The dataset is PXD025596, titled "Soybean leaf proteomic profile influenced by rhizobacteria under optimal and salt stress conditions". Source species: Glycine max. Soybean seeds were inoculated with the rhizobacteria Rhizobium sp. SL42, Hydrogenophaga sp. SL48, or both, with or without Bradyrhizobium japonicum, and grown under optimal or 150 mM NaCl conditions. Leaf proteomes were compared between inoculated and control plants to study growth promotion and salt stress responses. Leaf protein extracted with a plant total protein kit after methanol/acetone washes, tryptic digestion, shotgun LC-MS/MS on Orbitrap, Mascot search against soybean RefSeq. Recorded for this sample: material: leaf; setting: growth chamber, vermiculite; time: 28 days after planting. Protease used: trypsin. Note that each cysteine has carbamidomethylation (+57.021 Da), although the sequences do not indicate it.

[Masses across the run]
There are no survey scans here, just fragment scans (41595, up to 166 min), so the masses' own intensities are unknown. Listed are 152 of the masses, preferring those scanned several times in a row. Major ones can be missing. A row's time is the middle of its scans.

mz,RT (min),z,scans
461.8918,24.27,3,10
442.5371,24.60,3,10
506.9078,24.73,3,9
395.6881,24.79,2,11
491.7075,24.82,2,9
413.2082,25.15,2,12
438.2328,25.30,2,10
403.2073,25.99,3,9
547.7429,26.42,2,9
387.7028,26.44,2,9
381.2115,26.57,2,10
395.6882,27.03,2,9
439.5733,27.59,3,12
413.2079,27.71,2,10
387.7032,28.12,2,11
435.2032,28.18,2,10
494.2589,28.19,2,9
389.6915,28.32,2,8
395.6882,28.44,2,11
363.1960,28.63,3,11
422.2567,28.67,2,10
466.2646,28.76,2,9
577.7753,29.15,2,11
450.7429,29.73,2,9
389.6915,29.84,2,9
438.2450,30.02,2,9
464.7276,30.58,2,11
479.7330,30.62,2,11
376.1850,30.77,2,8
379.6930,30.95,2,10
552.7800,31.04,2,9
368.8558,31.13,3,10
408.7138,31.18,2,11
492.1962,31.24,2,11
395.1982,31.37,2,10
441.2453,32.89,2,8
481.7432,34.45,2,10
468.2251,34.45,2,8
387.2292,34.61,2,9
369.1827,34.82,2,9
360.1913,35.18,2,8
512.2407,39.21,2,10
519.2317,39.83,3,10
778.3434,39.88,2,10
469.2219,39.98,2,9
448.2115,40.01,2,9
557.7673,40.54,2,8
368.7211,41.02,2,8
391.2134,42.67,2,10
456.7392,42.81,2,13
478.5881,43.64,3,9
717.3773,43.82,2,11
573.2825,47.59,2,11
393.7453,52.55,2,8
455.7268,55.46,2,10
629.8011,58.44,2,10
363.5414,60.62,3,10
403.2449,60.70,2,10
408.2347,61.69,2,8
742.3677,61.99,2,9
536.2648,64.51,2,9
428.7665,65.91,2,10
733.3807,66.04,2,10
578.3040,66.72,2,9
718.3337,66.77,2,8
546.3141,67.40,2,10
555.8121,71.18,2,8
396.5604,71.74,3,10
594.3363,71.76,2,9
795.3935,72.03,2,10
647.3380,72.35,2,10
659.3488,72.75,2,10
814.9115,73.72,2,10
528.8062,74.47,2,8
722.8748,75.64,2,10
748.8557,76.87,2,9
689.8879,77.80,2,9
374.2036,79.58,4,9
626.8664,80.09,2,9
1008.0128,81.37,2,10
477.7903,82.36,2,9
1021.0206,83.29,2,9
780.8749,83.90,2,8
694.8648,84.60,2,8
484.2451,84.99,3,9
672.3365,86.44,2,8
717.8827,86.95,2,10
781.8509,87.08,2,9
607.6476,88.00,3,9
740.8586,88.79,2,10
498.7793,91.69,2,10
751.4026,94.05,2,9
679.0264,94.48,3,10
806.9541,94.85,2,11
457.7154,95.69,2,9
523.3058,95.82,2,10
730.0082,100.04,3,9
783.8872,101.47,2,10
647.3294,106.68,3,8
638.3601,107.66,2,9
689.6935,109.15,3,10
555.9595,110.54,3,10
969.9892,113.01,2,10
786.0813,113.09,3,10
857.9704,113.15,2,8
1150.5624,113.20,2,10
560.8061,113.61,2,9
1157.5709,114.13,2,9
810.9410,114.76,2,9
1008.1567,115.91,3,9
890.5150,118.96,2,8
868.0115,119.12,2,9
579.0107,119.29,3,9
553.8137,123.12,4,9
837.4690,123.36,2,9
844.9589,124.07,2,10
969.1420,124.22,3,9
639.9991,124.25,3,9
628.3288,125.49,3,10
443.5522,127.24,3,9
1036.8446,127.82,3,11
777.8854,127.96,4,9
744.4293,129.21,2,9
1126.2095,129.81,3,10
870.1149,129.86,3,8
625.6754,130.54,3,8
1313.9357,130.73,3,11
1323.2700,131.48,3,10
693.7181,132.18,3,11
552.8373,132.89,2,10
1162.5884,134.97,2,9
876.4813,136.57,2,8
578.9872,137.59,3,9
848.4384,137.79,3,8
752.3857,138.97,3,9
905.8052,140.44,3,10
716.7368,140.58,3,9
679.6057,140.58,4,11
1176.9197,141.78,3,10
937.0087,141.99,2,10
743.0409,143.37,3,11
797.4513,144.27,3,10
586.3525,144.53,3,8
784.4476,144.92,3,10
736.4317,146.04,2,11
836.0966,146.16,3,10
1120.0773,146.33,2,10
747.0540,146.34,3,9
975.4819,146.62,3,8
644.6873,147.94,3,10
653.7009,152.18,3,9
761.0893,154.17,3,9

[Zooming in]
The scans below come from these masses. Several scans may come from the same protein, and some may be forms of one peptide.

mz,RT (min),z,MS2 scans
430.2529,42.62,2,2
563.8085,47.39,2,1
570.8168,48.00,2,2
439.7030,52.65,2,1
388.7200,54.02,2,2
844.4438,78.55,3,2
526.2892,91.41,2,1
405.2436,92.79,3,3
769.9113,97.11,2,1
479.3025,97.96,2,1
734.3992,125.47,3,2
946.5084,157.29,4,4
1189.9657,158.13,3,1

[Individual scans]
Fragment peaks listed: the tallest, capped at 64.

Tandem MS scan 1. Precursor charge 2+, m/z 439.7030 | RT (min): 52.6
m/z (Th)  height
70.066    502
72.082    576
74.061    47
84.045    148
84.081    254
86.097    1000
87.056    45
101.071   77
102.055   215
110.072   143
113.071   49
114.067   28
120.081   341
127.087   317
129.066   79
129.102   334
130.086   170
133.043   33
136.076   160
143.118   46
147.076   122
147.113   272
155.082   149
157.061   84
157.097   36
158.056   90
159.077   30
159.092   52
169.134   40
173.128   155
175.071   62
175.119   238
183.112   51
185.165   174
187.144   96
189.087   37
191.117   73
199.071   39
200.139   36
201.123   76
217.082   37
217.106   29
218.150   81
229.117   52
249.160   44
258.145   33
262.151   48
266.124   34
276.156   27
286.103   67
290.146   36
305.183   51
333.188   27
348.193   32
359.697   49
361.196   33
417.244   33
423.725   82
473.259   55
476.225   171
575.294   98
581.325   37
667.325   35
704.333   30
Peak labels: 72.08 = V immonium | 84.05 = E-H2O immonium | 102.06 = E immonium | 147.08 = a2 | 157.06 = b2-H2O | 159.09 = W immonium | 175.07 = b2 | 175.12 = y1 | 286.10 = b3-H2O | 290.15 = y2 | 476.23 = y3 | 575.29 = y4 | 704.33 = y5
Putative peptide: SSEVWDR (prob. 99%)
Source protein: Carotene epsilon-monooxygenase, chloroplastic (LOC100797221, I1L941)

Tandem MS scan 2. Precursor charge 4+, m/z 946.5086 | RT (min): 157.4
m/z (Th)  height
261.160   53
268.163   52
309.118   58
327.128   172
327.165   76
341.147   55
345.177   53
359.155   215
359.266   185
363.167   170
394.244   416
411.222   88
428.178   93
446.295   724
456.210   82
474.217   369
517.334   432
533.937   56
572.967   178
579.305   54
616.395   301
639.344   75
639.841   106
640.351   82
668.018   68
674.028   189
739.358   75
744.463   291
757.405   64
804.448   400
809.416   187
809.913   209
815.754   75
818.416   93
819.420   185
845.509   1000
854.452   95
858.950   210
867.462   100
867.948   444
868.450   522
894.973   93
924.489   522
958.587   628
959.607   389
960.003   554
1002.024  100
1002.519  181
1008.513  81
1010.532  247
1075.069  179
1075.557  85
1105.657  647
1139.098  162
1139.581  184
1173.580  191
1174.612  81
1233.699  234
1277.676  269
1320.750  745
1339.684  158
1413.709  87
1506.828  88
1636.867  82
Peak labels: 261.16 = int(FI) | 327.17 = b3-H2O | 341.15 = int(TQE-H2O) | 345.18 = b3 | 359.16 = int(TQE) | 359.27 = y3 | 363.17 = int(SQF) | 394.24 = int(PPAK) | 411.22 = int(PLAE) | 446.30 = y4 | 456.21 = b4-H2O | 474.22 = b4 | 517.33 = y5 | 616.40 = y6 | 639.34 = b12(2+) | 639.84 = b12(2+) isotope | 640.35 = b19(3+) | 674.03 = b20(3+) | 739.36 = b7 | 744.46 = y7 | 809.42 = b16-H2O(2+) | 809.91 = b16-NH3(2+) | 818.42 = b16(2+) | 845.51 = y8 | 858.95 = b17-H2O(2+) | 867.46 = b8 | 867.95 = b17(2+) | 868.45 = b17(2+) isotope | 924.49 = b18(2+) | 958.59 = y9 | 960.00 = b19(2+) | 1002.02 = b20-NH3(2+) | 1002.52 = b20-NH3(2+) isotope | 1010.53 = b20(2+) | 1105.66 = y10 | 1139.10 = b22(2+) | 1173.58 = b23-H2O(2+) | 1233.70 = y11 | 1277.68 = b12 | 1320.75 = y12 | 1339.68 = b26(2+) | 1506.83 = y14
Putative peptide: SKEEPPAKPLAEPSSSVLATQESVSQFITQVASLVK (prob. 99%)
Source protein: Biotin carboxyl carrier protein of acetyl-CoA carboxylase, chloroplastic (ACCB-1, Q42783)

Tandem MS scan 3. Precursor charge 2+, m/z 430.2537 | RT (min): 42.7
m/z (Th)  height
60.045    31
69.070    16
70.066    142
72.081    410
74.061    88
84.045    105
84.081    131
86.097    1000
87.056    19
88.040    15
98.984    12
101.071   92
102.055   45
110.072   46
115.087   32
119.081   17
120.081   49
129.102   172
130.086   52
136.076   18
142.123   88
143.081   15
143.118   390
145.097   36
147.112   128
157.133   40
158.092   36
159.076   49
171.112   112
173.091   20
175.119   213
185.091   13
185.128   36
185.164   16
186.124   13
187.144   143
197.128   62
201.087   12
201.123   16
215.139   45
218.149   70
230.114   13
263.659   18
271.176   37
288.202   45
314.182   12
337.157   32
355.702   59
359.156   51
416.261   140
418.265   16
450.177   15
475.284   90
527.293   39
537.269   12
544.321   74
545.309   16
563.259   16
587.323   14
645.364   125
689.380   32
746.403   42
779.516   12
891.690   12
Peak labels: 74.06 = T immonium | 84.05 = Q-NH3 immonium | 86.10 = L/I immonium | 101.07 = Q immonium | 157.13 = int(AI-CO) | 158.09 = y1-NH3 | 175.12 = y1 | 185.13 = int(AI) | 187.14 = a2 | 197.13 = b2-H2O | 215.14 = b2 | 230.11 = int(TQ) | 271.18 = y2-NH3 | 288.20 = y2 | 314.18 = y6-H2O(2+) | 416.26 = y4 | 527.29 = y5-NH3 | 544.32 = y5 | 645.36 = y6
Putative peptide: ITTQGAIR (prob. 99%)
Source protein: DNA/RNA-binding protein Alba-like domain-containing protein (LOC100804648, K7MSX8)

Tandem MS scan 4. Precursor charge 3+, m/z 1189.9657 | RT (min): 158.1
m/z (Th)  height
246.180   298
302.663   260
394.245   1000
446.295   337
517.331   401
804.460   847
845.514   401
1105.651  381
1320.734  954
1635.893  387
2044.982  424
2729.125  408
Relative to scan 2, this peptide measures about 215.13 Da lighter. The peaks in common include scan 2's y4, y5, y8, y10 and y12.
Peak labels: 246.18 = y2 | 394.25 = int(PPAK) | 446.30 = y4 | 517.33 = y5 | 845.51 = y8 | 1105.65 = y10 | 1320.73 = y12 | 1635.89 = y15 | 2044.98 = b20-NH3
Putative peptide: EEPPAKPLAEPSSSVLATQESVSQFITQVASLVK (prob. 60%); else another sequence or form (prob. 40%)
Source protein: Biotin carboxyl carrier protein of acetyl-CoA carboxylase, chloroplastic (ACCB-1, Q42783), if the peptide is right

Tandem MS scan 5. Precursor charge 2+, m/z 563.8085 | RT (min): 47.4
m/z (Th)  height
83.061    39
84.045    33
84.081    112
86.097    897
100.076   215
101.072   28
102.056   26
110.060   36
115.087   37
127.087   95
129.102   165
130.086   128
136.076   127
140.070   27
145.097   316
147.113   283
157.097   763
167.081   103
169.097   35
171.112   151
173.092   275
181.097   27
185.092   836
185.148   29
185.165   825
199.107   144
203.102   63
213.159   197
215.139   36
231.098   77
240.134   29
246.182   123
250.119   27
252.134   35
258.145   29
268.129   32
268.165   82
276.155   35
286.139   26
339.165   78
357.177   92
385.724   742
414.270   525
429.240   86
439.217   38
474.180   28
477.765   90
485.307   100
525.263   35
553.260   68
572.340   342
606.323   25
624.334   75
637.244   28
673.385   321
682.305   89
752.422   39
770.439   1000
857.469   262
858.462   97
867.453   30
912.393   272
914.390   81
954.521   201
Peak labels: 84.08 = K-NH3 immonium | 129.10 = y1-H2O | 130.09 = y1-NH3 | 145.10 = a2 | 147.11 = y1 | 157.10 = int(PS-CO) | 167.08 = int(PS-H2O) | 169.10 = int(AP) | 171.11 = int(AV) | 173.09 = b2 | 181.10 = int(TP-H2O) | 185.09 = int(PS) | 199.11 = int(TP) | 240.13 = int(APA) | 246.18 = y2 | 252.13 = b3-H2O | 268.13 = int(TPS-H2O) | 268.17 = int(PAV) | 286.14 = int(TPS) | 339.17 = b4-H2O | 357.18 = b4 | 385.72 = y8(2+) | 414.27 = y4 | 429.24 = y9(2+) | 477.77 = y10(2+) | 485.31 = y5 | 525.26 = int(PTSAPA) | 572.34 = y6 | 673.39 = y7 | 752.42 = y8-H2O | 770.44 = y8 | 857.47 = y9 | 954.52 = y10
Putative peptide: ATPSPTSAPAVK (prob. 99%)
Source protein: a variant or close relative of Biotin carboxyl carrier protein of acetyl-CoA carboxylase, chloroplastic (ACCB-1, Q42783)
Further peaks fit a co-eluting peptide: LVTEENYEK, charge 2, m/z 562.78; its peaks: 213.16 = b2 | 276.16 = y2 | 439.22 = y3 | 553.26 = y4 | 682.31 = y5 | 912.39 = y7

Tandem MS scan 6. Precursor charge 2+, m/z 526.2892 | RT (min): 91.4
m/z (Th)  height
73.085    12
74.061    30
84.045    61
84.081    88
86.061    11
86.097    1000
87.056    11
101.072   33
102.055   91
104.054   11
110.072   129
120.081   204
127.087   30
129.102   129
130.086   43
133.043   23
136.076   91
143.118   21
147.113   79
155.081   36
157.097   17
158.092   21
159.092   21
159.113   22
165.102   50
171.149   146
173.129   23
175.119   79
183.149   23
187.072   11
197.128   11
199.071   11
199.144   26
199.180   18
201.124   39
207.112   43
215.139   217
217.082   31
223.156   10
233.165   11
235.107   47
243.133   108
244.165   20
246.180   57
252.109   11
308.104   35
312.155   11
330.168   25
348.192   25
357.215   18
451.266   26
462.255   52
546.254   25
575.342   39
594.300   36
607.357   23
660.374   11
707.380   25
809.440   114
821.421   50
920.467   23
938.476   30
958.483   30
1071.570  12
Peak labels: 84.05 = E-H2O immonium | 84.08 = K-NH3 immonium | 86.10 = L/I immonium | 102.06 = E immonium | 120.08 = F immonium | 129.10 = y1-H2O | 130.09 = y1-NH3 | 147.11 = y1 | 173.13 = int(LS-CO) | 199.07 = int(ES-H2O) | 201.12 = int(LS) | 207.11 = int(SF-CO) | 215.14 = a2 | 217.08 = int(ES) | 235.11 = int(SF) | 243.13 = b2 | 246.18 = y2 | 312.16 = b3-H2O | 330.17 = b3 | 348.19 = int(SFL) | 357.22 = y3-H2O | 462.26 = y4 | 575.34 = y5 | 809.44 = y7 | 920.47 = y8-H2O | 938.48 = y8
Putative peptide: IESFLSEVK (prob. 99%)
Source protein: Uncharacterized protein (LOC100500331, C6T1E4)
Further peaks fit a co-eluting peptide: VVFCIHNIAYQGR, charge 3, m/z 526.27; its peaks: 175.12 = y1 | 199.14 = b2 | 594.30 = y5 | 707.38 = y6 | 821.42 = y7 | 958.48 = y8 | 1071.57 = y9

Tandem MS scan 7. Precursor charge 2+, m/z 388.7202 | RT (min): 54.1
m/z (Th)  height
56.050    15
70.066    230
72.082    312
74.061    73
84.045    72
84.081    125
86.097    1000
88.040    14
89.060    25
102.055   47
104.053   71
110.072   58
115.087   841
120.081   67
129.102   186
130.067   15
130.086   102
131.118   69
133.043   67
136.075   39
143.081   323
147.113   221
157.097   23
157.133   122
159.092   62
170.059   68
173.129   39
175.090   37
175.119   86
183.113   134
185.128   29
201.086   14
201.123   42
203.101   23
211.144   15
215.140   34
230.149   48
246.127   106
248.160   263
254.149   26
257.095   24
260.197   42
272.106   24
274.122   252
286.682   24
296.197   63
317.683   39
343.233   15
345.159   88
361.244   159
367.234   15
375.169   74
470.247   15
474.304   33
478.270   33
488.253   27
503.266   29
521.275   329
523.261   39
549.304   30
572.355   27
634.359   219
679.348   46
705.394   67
Peak labels: 74.06 = T immonium | 84.08 = K-NH3 immonium | 86.10 = L/I immonium | 115.09 = a2 | 129.10 = y1-H2O | 130.09 = y1-NH3 | 133.04 = C(cam) immonium | 143.08 = b2 | 147.11 = y1 | 157.13 = int(AL-CO) | 185.13 = int(AL) | 215.14 = int(LT) | 230.15 = y2-H2O | 246.13 = int(LC-CO) | 248.16 = y2 | 274.12 = int(LC) | 317.68 = y5(2+) | 343.23 = y3-H2O | 345.16 = int(ALC) | 361.24 = y3 | 375.17 = int(CLT) | 488.25 = int(LCLT) | 503.27 = y4-H2O | 521.28 = y4 | 634.36 = y5 | 705.39 = y6
Putative peptide: AALCLTK (prob. 99%)
Source protein: Large ribosomal subunit protein bL34c (LOC100526907, I1MER5)

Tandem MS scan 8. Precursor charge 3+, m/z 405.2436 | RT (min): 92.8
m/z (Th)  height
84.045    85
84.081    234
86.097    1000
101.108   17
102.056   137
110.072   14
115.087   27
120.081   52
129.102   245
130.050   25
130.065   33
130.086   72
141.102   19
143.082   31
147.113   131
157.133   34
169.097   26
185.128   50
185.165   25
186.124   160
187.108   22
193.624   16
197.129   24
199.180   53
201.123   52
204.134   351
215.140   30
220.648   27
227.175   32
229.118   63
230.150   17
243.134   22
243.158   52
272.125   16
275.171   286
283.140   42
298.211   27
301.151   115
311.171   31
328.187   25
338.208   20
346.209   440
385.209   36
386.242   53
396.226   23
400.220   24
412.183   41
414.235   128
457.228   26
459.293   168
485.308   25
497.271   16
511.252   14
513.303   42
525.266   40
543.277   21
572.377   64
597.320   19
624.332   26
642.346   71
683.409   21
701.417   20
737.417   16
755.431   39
Peak labels: 84.05 = E-H2O immonium | 84.08 = K-NH3 immonium | 86.10 = L/I immonium | 101.11 = K immonium | 102.06 = E immonium | 115.09 = int(AA-CO) | 129.10 = y1-H2O | 130.09 = y1-NH3 | 143.08 = int(AA) | 147.11 = y1 | 157.13 = int(IA-CO) | 169.10 = b2-NH3 | 185.13 = int(IA) | 186.12 = b2 | 187.11 = y2-NH3 | 199.18 = int(LI-CO) | 201.12 = int(DI-CO) | 204.13 = y2 | 215.14 = int(EL-CO) | 227.18 = int(LI) | 229.12 = int(DI) | 230.15 = y5(2+) | 243.13 = int(EL) | 275.17 = y3 | 283.14 = b3-H2O | 298.21 = int(LIA) | 301.15 = b3 | 328.19 = int(DIV) | 346.21 = y4 | 386.24 = a4 | 396.23 = b4-H2O | 414.24 = b4 | 457.23 = int(DIVE) | 459.29 = y5 | 485.31 = a5 | 513.30 = b5 | 572.38 = y6 | 624.33 = b6-H2O | 642.35 = b6 | 683.41 = y7-H2O | 701.42 = y7 | 737.42 = b7-H2O | 755.43 = b7
Putative peptide: GKDIVELIAAGK (prob. 99%)
Source protein: Uncharacterized protein (LOC100500331, C6T1E4)

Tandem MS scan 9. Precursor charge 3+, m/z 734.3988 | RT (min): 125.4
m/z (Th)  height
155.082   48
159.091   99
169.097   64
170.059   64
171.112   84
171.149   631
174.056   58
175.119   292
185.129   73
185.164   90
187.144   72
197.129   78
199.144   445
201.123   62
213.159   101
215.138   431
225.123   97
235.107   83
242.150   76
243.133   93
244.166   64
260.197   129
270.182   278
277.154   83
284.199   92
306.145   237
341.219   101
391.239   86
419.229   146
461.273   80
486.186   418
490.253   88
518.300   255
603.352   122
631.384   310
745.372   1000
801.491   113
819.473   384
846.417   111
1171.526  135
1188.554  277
Peak labels: 171.11 = int(VA) | 171.15 = a2 | 185.13 = int(LA) | 185.16 = int(VL-CO) | 199.14 = b2 | 213.16 = int(VL) | 235.11 = int(AY) | 242.15 = int(VAA) | 260.20 = y2 | 270.18 = b3 | 277.15 = int(YL) | 284.20 = int(LAV) | 306.15 = int(AAY) | 341.22 = b4 | 419.23 = int(AAYL) | 461.27 = int(AYLL) | 486.19 = int(PSADD) | 490.25 = y4 | 745.37 = y7 | 801.49 = b8 | 846.42 = y8 | 1171.53 = y12-NH3 | 1188.55 = y12
Putative peptide: VVAAYLLAVLGGNNTPSADDIK (prob. 90%)
Source protein: Uncharacterized protein (LOC100500331, C6T1E4)

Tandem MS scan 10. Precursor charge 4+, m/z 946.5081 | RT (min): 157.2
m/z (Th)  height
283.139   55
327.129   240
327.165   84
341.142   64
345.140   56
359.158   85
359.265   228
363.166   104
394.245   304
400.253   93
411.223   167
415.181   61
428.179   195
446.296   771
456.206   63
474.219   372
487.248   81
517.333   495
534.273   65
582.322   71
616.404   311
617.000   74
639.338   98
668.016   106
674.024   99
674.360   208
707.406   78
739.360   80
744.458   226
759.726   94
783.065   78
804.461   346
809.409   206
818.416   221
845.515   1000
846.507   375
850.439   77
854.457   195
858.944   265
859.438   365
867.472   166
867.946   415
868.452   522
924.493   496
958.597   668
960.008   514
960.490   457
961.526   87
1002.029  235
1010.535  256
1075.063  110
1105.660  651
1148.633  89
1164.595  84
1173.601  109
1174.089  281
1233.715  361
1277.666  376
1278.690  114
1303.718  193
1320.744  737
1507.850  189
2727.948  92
The same precursor as scan 2 and at about the same time. Shared peaks include scan 2's y5, y6, y7, y8, y9, y10, y11 and y12.
Peak labels: 327.13 = int(QES-H2O) | 327.17 = b3-H2O | 345.14 = int(QES) | 359.16 = int(TQE) | 359.27 = y3 | 363.17 = int(SQF) | 394.25 = int(PPAK) | 411.22 = int(PLAE) | 446.30 = y4 | 456.21 = b4-H2O | 474.22 = b4 | 517.33 = y5 | 616.40 = y6 | 639.34 = b12(2+) | 674.02 = b20(3+) | 674.36 = b20(3+) isotope | 739.36 = b7 | 744.46 = y7 | 759.73 = b22(3+) | 809.41 = b16-H2O(2+) | 818.42 = b16(2+) | 845.52 = y8 | 850.44 = b8-NH3 | 858.94 = b17-H2O(2+) | 859.44 = b17-NH3(2+) | 867.95 = b17(2+) | 868.45 = b17(2+) isotope | 924.49 = b18(2+) | 958.60 = y9 | 960.01 = b19(2+) | 1002.03 = b20-NH3(2+) | 1010.54 = b20(2+) | 1105.66 = y10 | 1148.63 = b11 | 1173.60 = b23-H2O(2+) | 1174.09 = b23-NH3(2+) | 1233.72 = y11 | 1277.67 = b12 | 1303.72 = y12-NH3 | 1320.74 = y12
Putative peptide: SKEEPPAKPLAEPSSSVLATQESVSQFITQVASLVK (prob. 99%)
Source protein: Biotin carboxyl carrier protein of acetyl-CoA carboxylase, chloroplastic (ACCB-1, Q42783)

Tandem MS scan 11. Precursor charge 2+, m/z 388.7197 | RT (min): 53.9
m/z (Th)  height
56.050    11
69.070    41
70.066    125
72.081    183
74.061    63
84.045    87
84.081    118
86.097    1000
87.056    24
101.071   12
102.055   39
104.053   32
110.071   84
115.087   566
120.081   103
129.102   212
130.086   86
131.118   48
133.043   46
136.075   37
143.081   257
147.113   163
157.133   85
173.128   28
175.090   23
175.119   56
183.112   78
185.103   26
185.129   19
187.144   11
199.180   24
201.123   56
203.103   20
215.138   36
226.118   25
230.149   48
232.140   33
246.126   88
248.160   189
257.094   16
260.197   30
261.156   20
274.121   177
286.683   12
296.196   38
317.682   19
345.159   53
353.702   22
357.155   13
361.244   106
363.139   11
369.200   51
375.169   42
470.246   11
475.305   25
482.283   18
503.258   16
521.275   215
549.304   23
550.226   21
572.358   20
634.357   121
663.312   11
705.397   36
Same precursor as scan 7 and at about the same time. Recurring here: that scan's b2, y1, y2, y3, y4, y5, y5(2+) and y6.
Peak labels: 74.06 = T immonium | 84.08 = K-NH3 immonium | 86.10 = L/I immonium | 115.09 = a2 | 129.10 = y1-H2O | 130.09 = y1-NH3 | 133.04 = C(cam) immonium | 143.08 = b2 | 147.11 = y1 | 157.13 = int(AL-CO) | 185.13 = int(AL) | 187.14 = int(LT-CO) | 215.14 = int(LT) | 230.15 = y2-H2O | 246.13 = int(LC-CO) | 248.16 = y2 | 274.12 = int(LC) | 317.68 = y5(2+) | 345.16 = int(ALC) | 361.24 = y3 | 375.17 = int(CLT) | 521.28 = y4 | 634.36 = y5 | 705.40 = y6
Putative peptide: AALCLTK (prob. 99%)
Source protein: Large ribosomal subunit protein bL34c (LOC100526907, I1MER5)

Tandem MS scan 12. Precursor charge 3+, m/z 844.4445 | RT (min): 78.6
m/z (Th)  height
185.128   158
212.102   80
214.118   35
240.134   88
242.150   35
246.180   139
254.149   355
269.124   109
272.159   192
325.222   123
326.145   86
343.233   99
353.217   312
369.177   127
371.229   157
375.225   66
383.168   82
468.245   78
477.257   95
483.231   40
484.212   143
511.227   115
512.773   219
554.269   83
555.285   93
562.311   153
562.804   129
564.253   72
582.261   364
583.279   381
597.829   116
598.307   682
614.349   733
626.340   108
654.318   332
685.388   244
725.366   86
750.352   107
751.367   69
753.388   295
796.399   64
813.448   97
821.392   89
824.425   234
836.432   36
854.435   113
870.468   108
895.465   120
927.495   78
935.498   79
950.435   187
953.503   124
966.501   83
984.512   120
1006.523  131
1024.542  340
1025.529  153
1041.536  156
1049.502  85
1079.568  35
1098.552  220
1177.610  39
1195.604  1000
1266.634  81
Peak labels: 185.13 = b2 | 212.10 = int(PGG) | 214.12 = int(AAA) | 240.13 = int(AAP) | 242.15 = int(AVA) | 246.18 = y2 | 254.15 = b3-H2O | 269.12 = int(PGGG) | 272.16 = b3 | 326.15 = int(PGGGG) | 343.23 = a4 | 353.22 = b4-H2O | 369.18 = int(PAAE) | 371.23 = b4 | 375.23 = y3 | 383.17 = int(PGGGGG) | 468.25 = int(PAAEV) | 598.31 = y15(2+) | 614.35 = y6 | 685.39 = y7 | 813.45 = y9 | 836.43 = b11-H2O | 854.44 = b11 | 870.47 = y10 | 927.50 = y11 | 935.50 = b12-H2O | 953.50 = b12 | 966.50 = y12-H2O | 984.51 = y12 | 1006.52 = b13-H2O | 1024.54 = b13 | 1041.54 = y13 | 1098.55 = y14 | 1195.60 = y15 | 1266.63 = y16
Putative peptide: LASVPSGGGGAVAVAAAPGGGGGGAAPAAEVK (prob. 99%)
Source protein: Uncharacterized protein (LOC100500331, C6T1E4)

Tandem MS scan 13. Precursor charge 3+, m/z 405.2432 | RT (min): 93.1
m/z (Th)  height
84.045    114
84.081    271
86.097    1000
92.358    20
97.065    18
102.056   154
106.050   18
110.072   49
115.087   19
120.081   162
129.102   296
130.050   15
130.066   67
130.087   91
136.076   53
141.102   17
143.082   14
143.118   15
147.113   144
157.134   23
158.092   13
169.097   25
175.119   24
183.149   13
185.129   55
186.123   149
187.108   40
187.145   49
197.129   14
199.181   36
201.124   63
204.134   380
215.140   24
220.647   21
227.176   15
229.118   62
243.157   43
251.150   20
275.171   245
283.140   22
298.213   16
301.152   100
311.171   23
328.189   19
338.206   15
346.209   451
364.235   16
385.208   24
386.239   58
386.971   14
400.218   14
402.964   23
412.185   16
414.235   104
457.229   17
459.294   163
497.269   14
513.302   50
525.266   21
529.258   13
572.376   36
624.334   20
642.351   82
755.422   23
The same precursor as scan 8 and at about the same time. The peaks in common include that scan's b6, b7, y1, y2, y3, y4, y5 and y6.
Peak labels: 84.05 = E-H2O immonium | 84.08 = K-NH3 immonium | 86.10 = L/I immonium | 102.06 = E immonium | 115.09 = int(AA-CO) | 129.10 = y1-H2O | 130.09 = y1-NH3 | 143.08 = int(AA) | 147.11 = y1 | 157.13 = int(IA-CO) | 169.10 = b2-NH3 | 185.13 = int(IA) | 186.12 = b2 | 187.11 = y2-NH3 | 199.18 = int(LI-CO) | 201.12 = int(DI-CO) | 204.13 = y2 | 227.18 = int(LI) | 229.12 = int(DI) | 275.17 = y3 | 283.14 = b3-H2O | 298.21 = int(LIA) | 301.15 = b3 | 328.19 = int(DIV) | 346.21 = y4 | 386.24 = a4 | 414.24 = b4 | 457.23 = int(DIVE) | 459.29 = y5 | 513.30 = b5 | 572.38 = y6 | 624.33 = b6-H2O | 642.35 = b6 | 755.42 = b7
Putative peptide: GKDIVELIAAGK (prob. 99%)
Source protein: Uncharacterized protein (LOC100500331, C6T1E4)

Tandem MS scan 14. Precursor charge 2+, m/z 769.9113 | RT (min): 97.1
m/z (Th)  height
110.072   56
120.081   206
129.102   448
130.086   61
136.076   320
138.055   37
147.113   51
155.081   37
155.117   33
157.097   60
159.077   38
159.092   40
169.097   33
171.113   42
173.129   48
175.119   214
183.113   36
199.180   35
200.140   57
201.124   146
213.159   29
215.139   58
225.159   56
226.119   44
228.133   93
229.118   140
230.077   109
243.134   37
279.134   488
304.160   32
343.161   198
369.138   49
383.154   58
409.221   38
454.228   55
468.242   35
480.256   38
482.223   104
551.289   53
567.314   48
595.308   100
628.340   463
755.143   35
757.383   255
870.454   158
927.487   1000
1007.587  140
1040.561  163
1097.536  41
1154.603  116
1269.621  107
Peak labels: 129.10 = a2 | 157.10 = b2 | 171.11 = int(IG) | 175.12 = y1 | 200.14 = int(NI-CO) | 201.12 = int(LD-CO) | 213.16 = int(VL) | 215.14 = int(IE-CO) | 226.12 = int(PQ) | 228.13 = int(NI) | 229.12 = int(LD) | 230.08 = int(DN) | 243.13 = int(IE) | 304.16 = y2 | 343.16 = int(LDN) | 454.23 = int(EPQV) | 468.24 = int(IEPQ) | 482.22 = b5-NH3 | 595.31 = b6-NH3 | 628.34 = y5 | 757.38 = y6 | 870.45 = y7 | 927.49 = y8 | 1040.56 = y9 | 1154.60 = y10 | 1269.62 = y11
Putative peptide: GVLDNIGIEPQVER (prob. 99%)
Source protein: Peptidase S49 domain-containing protein (LOC100781522, I1JWL3)

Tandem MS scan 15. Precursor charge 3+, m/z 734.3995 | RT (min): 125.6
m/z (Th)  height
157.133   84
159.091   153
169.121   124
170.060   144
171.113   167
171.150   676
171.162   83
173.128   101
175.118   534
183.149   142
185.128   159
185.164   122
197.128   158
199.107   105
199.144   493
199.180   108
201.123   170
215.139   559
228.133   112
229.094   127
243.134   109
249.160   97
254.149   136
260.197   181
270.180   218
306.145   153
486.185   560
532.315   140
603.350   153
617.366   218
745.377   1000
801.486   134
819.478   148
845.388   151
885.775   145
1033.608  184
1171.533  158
The same precursor as scan 9 and at about the same time. Shared peaks include that scan's b2, b3, b8, y2 and y7.
Peak labels: 171.15 = a2 | 199.14 = b2 | 228.13 = int(LGG) | 229.09 = int(GGN) | 260.20 = y2 | 270.18 = b3 | 306.15 = int(AAY) | 486.19 = int(PSADD) | 617.37 = b6 | 745.38 = y7 | 801.49 = b8 | 1171.53 = y12-NH3
Putative peptide: VVAAYLLAVLGGNNTPSADDIK (prob. 90%)
Source protein: Uncharacterized protein (LOC100500331, C6T1E4)

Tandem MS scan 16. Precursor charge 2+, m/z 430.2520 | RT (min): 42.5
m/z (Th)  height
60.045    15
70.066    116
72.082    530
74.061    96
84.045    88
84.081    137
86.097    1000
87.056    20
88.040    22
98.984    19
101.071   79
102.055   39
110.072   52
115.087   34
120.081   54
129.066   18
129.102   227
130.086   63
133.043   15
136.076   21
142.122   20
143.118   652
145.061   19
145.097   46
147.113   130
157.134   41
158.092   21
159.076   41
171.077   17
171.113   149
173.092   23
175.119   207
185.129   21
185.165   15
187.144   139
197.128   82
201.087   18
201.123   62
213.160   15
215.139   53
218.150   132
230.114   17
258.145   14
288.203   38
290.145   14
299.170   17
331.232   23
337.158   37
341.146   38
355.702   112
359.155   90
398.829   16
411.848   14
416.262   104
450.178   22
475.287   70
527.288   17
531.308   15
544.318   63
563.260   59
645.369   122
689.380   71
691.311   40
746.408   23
The same precursor as scan 3 and at about the same time. Shared peaks include scan 3's b2, y1, y2, y4, y5 and y6.
Peak labels: 74.06 = T immonium | 84.05 = Q-NH3 immonium | 86.10 = L/I immonium | 101.07 = Q immonium | 158.09 = y1-NH3 | 175.12 = y1 | 187.14 = a2 | 197.13 = b2-H2O | 215.14 = b2 | 288.20 = y2 | 416.26 = y4 | 527.29 = y5-NH3 | 544.32 = y5 | 645.37 = y6 | 746.41 = y7
Putative peptide: ITTQGAIR (prob. 99%)
Source protein: DNA/RNA-binding protein Alba-like domain-containing protein (LOC100804648, K7MSX8)

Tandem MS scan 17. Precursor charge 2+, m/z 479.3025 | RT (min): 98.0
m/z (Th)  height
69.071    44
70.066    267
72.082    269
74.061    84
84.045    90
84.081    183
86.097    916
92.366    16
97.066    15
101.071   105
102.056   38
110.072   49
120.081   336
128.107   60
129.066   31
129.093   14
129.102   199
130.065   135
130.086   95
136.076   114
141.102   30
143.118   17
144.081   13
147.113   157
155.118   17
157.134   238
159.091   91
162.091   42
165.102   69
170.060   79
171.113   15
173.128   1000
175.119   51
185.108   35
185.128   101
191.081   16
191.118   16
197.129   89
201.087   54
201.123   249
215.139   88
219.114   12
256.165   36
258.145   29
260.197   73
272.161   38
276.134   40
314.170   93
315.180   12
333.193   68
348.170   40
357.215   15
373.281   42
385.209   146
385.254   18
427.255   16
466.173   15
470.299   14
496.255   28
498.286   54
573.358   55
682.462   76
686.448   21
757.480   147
Peak labels: 72.08 = V immonium | 74.06 = a1 | 84.05 = E-H2O immonium | 84.08 = K-NH3 immonium | 86.10 = L/I immonium | 102.06 = E immonium | 129.10 = y1-H2O | 130.09 = y1-NH3 | 143.12 = int(VA-CO) | 147.11 = y1 | 157.13 = int(AI-CO) | 171.11 = int(VA) | 173.13 = a2 | 185.13 = int(AI) | 201.09 = int(AE) | 201.12 = b2 | 256.17 = int(AIA) | 260.20 = y2 | 272.16 = b3 | 314.17 = int(IAE) | 373.28 = y3 | 385.21 = int(AIAE) | 427.26 = int(IAEI) | 470.30 = prec-H2O(2+) | 573.36 = y5 | 686.45 = y6 | 757.48 = y7
Putative peptide: TVAIAEILK (prob. 99%)
Source protein: DNA/RNA-binding protein Alba-like domain-containing protein (LOC100804648, K7MSX8)

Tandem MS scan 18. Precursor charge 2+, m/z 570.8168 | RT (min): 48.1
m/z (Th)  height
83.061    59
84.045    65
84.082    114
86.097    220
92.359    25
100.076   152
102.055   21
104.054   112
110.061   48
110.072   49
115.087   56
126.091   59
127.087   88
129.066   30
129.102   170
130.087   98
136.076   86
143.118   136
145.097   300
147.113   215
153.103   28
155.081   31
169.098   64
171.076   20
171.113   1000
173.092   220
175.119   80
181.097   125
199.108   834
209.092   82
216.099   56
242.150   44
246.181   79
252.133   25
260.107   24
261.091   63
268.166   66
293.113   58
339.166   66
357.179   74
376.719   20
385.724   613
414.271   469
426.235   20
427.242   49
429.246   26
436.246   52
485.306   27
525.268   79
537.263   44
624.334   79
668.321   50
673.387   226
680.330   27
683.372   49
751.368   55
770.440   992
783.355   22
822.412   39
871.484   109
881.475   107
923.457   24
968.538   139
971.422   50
Peak labels: 84.08 = K-NH3 immonium | 129.10 = y1-H2O | 130.09 = y1-NH3 | 143.12 = int(AV-CO) | 145.10 = a2 | 147.11 = y1 | 155.08 = b2-H2O | 169.10 = int(AP) | 171.11 = int(AV) | 173.09 = b2 | 181.10 = int(TP-H2O) | 199.11 = int(TP) | 242.15 = a3 | 246.18 = y2 | 252.13 = b3-H2O | 268.17 = int(PAV) | 357.18 = int(PTSA) | 376.72 = y8-H2O(2+) | 385.72 = y8(2+) | 414.27 = y4 | 427.24 = y9-H2O(2+) | 436.25 = y9(2+) | 485.31 = y5 | 525.27 = int(PTSAPA) | 673.39 = y7 | 770.44 = y8 | 871.48 = y9 | 968.54 = y10
Putative peptide: ATPTPTSAPAVK (prob. 99%)
Source protein: Biotin carboxyl carrier protein of acetyl-CoA carboxylase, chloroplastic (ACCB-1, Q42783)

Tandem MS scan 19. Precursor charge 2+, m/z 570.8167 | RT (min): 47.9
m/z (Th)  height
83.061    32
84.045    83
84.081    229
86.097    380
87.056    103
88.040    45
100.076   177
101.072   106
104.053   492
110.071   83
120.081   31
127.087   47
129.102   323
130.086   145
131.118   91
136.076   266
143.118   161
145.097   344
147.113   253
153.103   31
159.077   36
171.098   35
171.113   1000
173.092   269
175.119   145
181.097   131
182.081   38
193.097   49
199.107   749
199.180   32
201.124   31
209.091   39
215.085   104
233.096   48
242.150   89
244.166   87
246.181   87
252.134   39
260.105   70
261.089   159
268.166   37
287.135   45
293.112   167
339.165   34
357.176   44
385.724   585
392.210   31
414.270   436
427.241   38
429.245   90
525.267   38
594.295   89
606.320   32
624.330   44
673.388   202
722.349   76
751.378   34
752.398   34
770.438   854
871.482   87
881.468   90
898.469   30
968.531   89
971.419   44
Same precursor as scan 18 and at about the same time. Recurring here: that scan's y1, y2, y4, y7, y8, y8(2+), y9 and y10.
Peak labels: 84.08 = K-NH3 immonium | 129.10 = y1-H2O | 130.09 = y1-NH3 | 145.10 = a2 | 147.11 = y1 | 173.09 = b2 | 242.15 = a3 | 246.18 = y2 | 252.13 = b3-H2O | 268.17 = int(PAV) | 357.18 = int(PTSA) | 385.72 = y8(2+) | 414.27 = y4 | 427.24 = y9-H2O(2+) | 525.27 = int(PTSAPA) | 673.39 = y7 | 770.44 = y8 | 871.48 = y9 | 968.53 = y10
Putative peptide: ATPTPTSAPAVK (prob. 99%)
Source protein: Biotin carboxyl carrier protein of acetyl-CoA carboxylase, chloroplastic (ACCB-1, Q42783)

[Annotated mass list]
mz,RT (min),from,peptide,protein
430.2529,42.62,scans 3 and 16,ITTQGAIR,DNA/RNA-binding protein Alba-like domain-containing protein (K7MSX8)
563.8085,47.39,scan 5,ATPSPTSAPAVK,a variant or close relative of ACCB-1
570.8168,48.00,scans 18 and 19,ATPTPTSAPAVK,ACCB-1
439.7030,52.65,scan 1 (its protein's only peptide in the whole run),SSEVWDR,"Carotene epsilon-monooxygenase, chloroplastic (I1L941) (rests on one peptide)"
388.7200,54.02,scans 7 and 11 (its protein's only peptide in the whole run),AALCLTK,Large ribosomal subunit protein bL34c (I1MER5) (rests on one peptide)
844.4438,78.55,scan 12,LASVPSGGGGAVAVAAAPGGGGGGAAPAAEVK,Uncharacterized protein (C6T1E4)
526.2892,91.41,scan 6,IESFLSEVK,Uncharacterized protein (C6T1E4)
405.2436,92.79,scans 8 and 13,GKDIVELIAAGK,Uncharacterized protein (C6T1E4)
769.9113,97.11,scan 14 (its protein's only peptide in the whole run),GVLDNIGIEPQVER,Peptidase S49 domain-containing protein (I1JWL3) (rests on one peptide)
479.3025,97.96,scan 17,TVAIAEILK,DNA/RNA-binding protein Alba-like domain-containing protein (K7MSX8)
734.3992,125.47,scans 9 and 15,VVAAYLLAVLGGNNTPSADDIK,Uncharacterized protein (C6T1E4)
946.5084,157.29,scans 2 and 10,SKEEPPAKPLAEPSSSVLATQESVSQFITQVASLVK,ACCB-1
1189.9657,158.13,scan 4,EEPPAKPLAEPSSSVLATQESVSQFITQVASLVK (uncertain),"ACCB-1, if the peptide is right"

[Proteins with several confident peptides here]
- Scans 2, 5, 10, 18 and 19: 3 peptides of Biotin carboxyl carrier protein of acetyl-CoA carboxylase, chloroplastic (ACCB-1, Q42783) or of its close relatives. Scan 4 may belong here too.
- Scans 3, 16 and 17: 2 peptides of DNA/RNA-binding protein Alba-like domain-containing protein (LOC100804648, K7MSX8). These scans cover residues 23-30 and 60-68 of its 321 residues.
- Scans 6, 8, 9, 12, 13 and 15: 4 peptides of Uncharacterized protein (LOC100500331, C6T1E4). These scans cover residues 3-24, 39-59 and 62-93 of its 114 residues.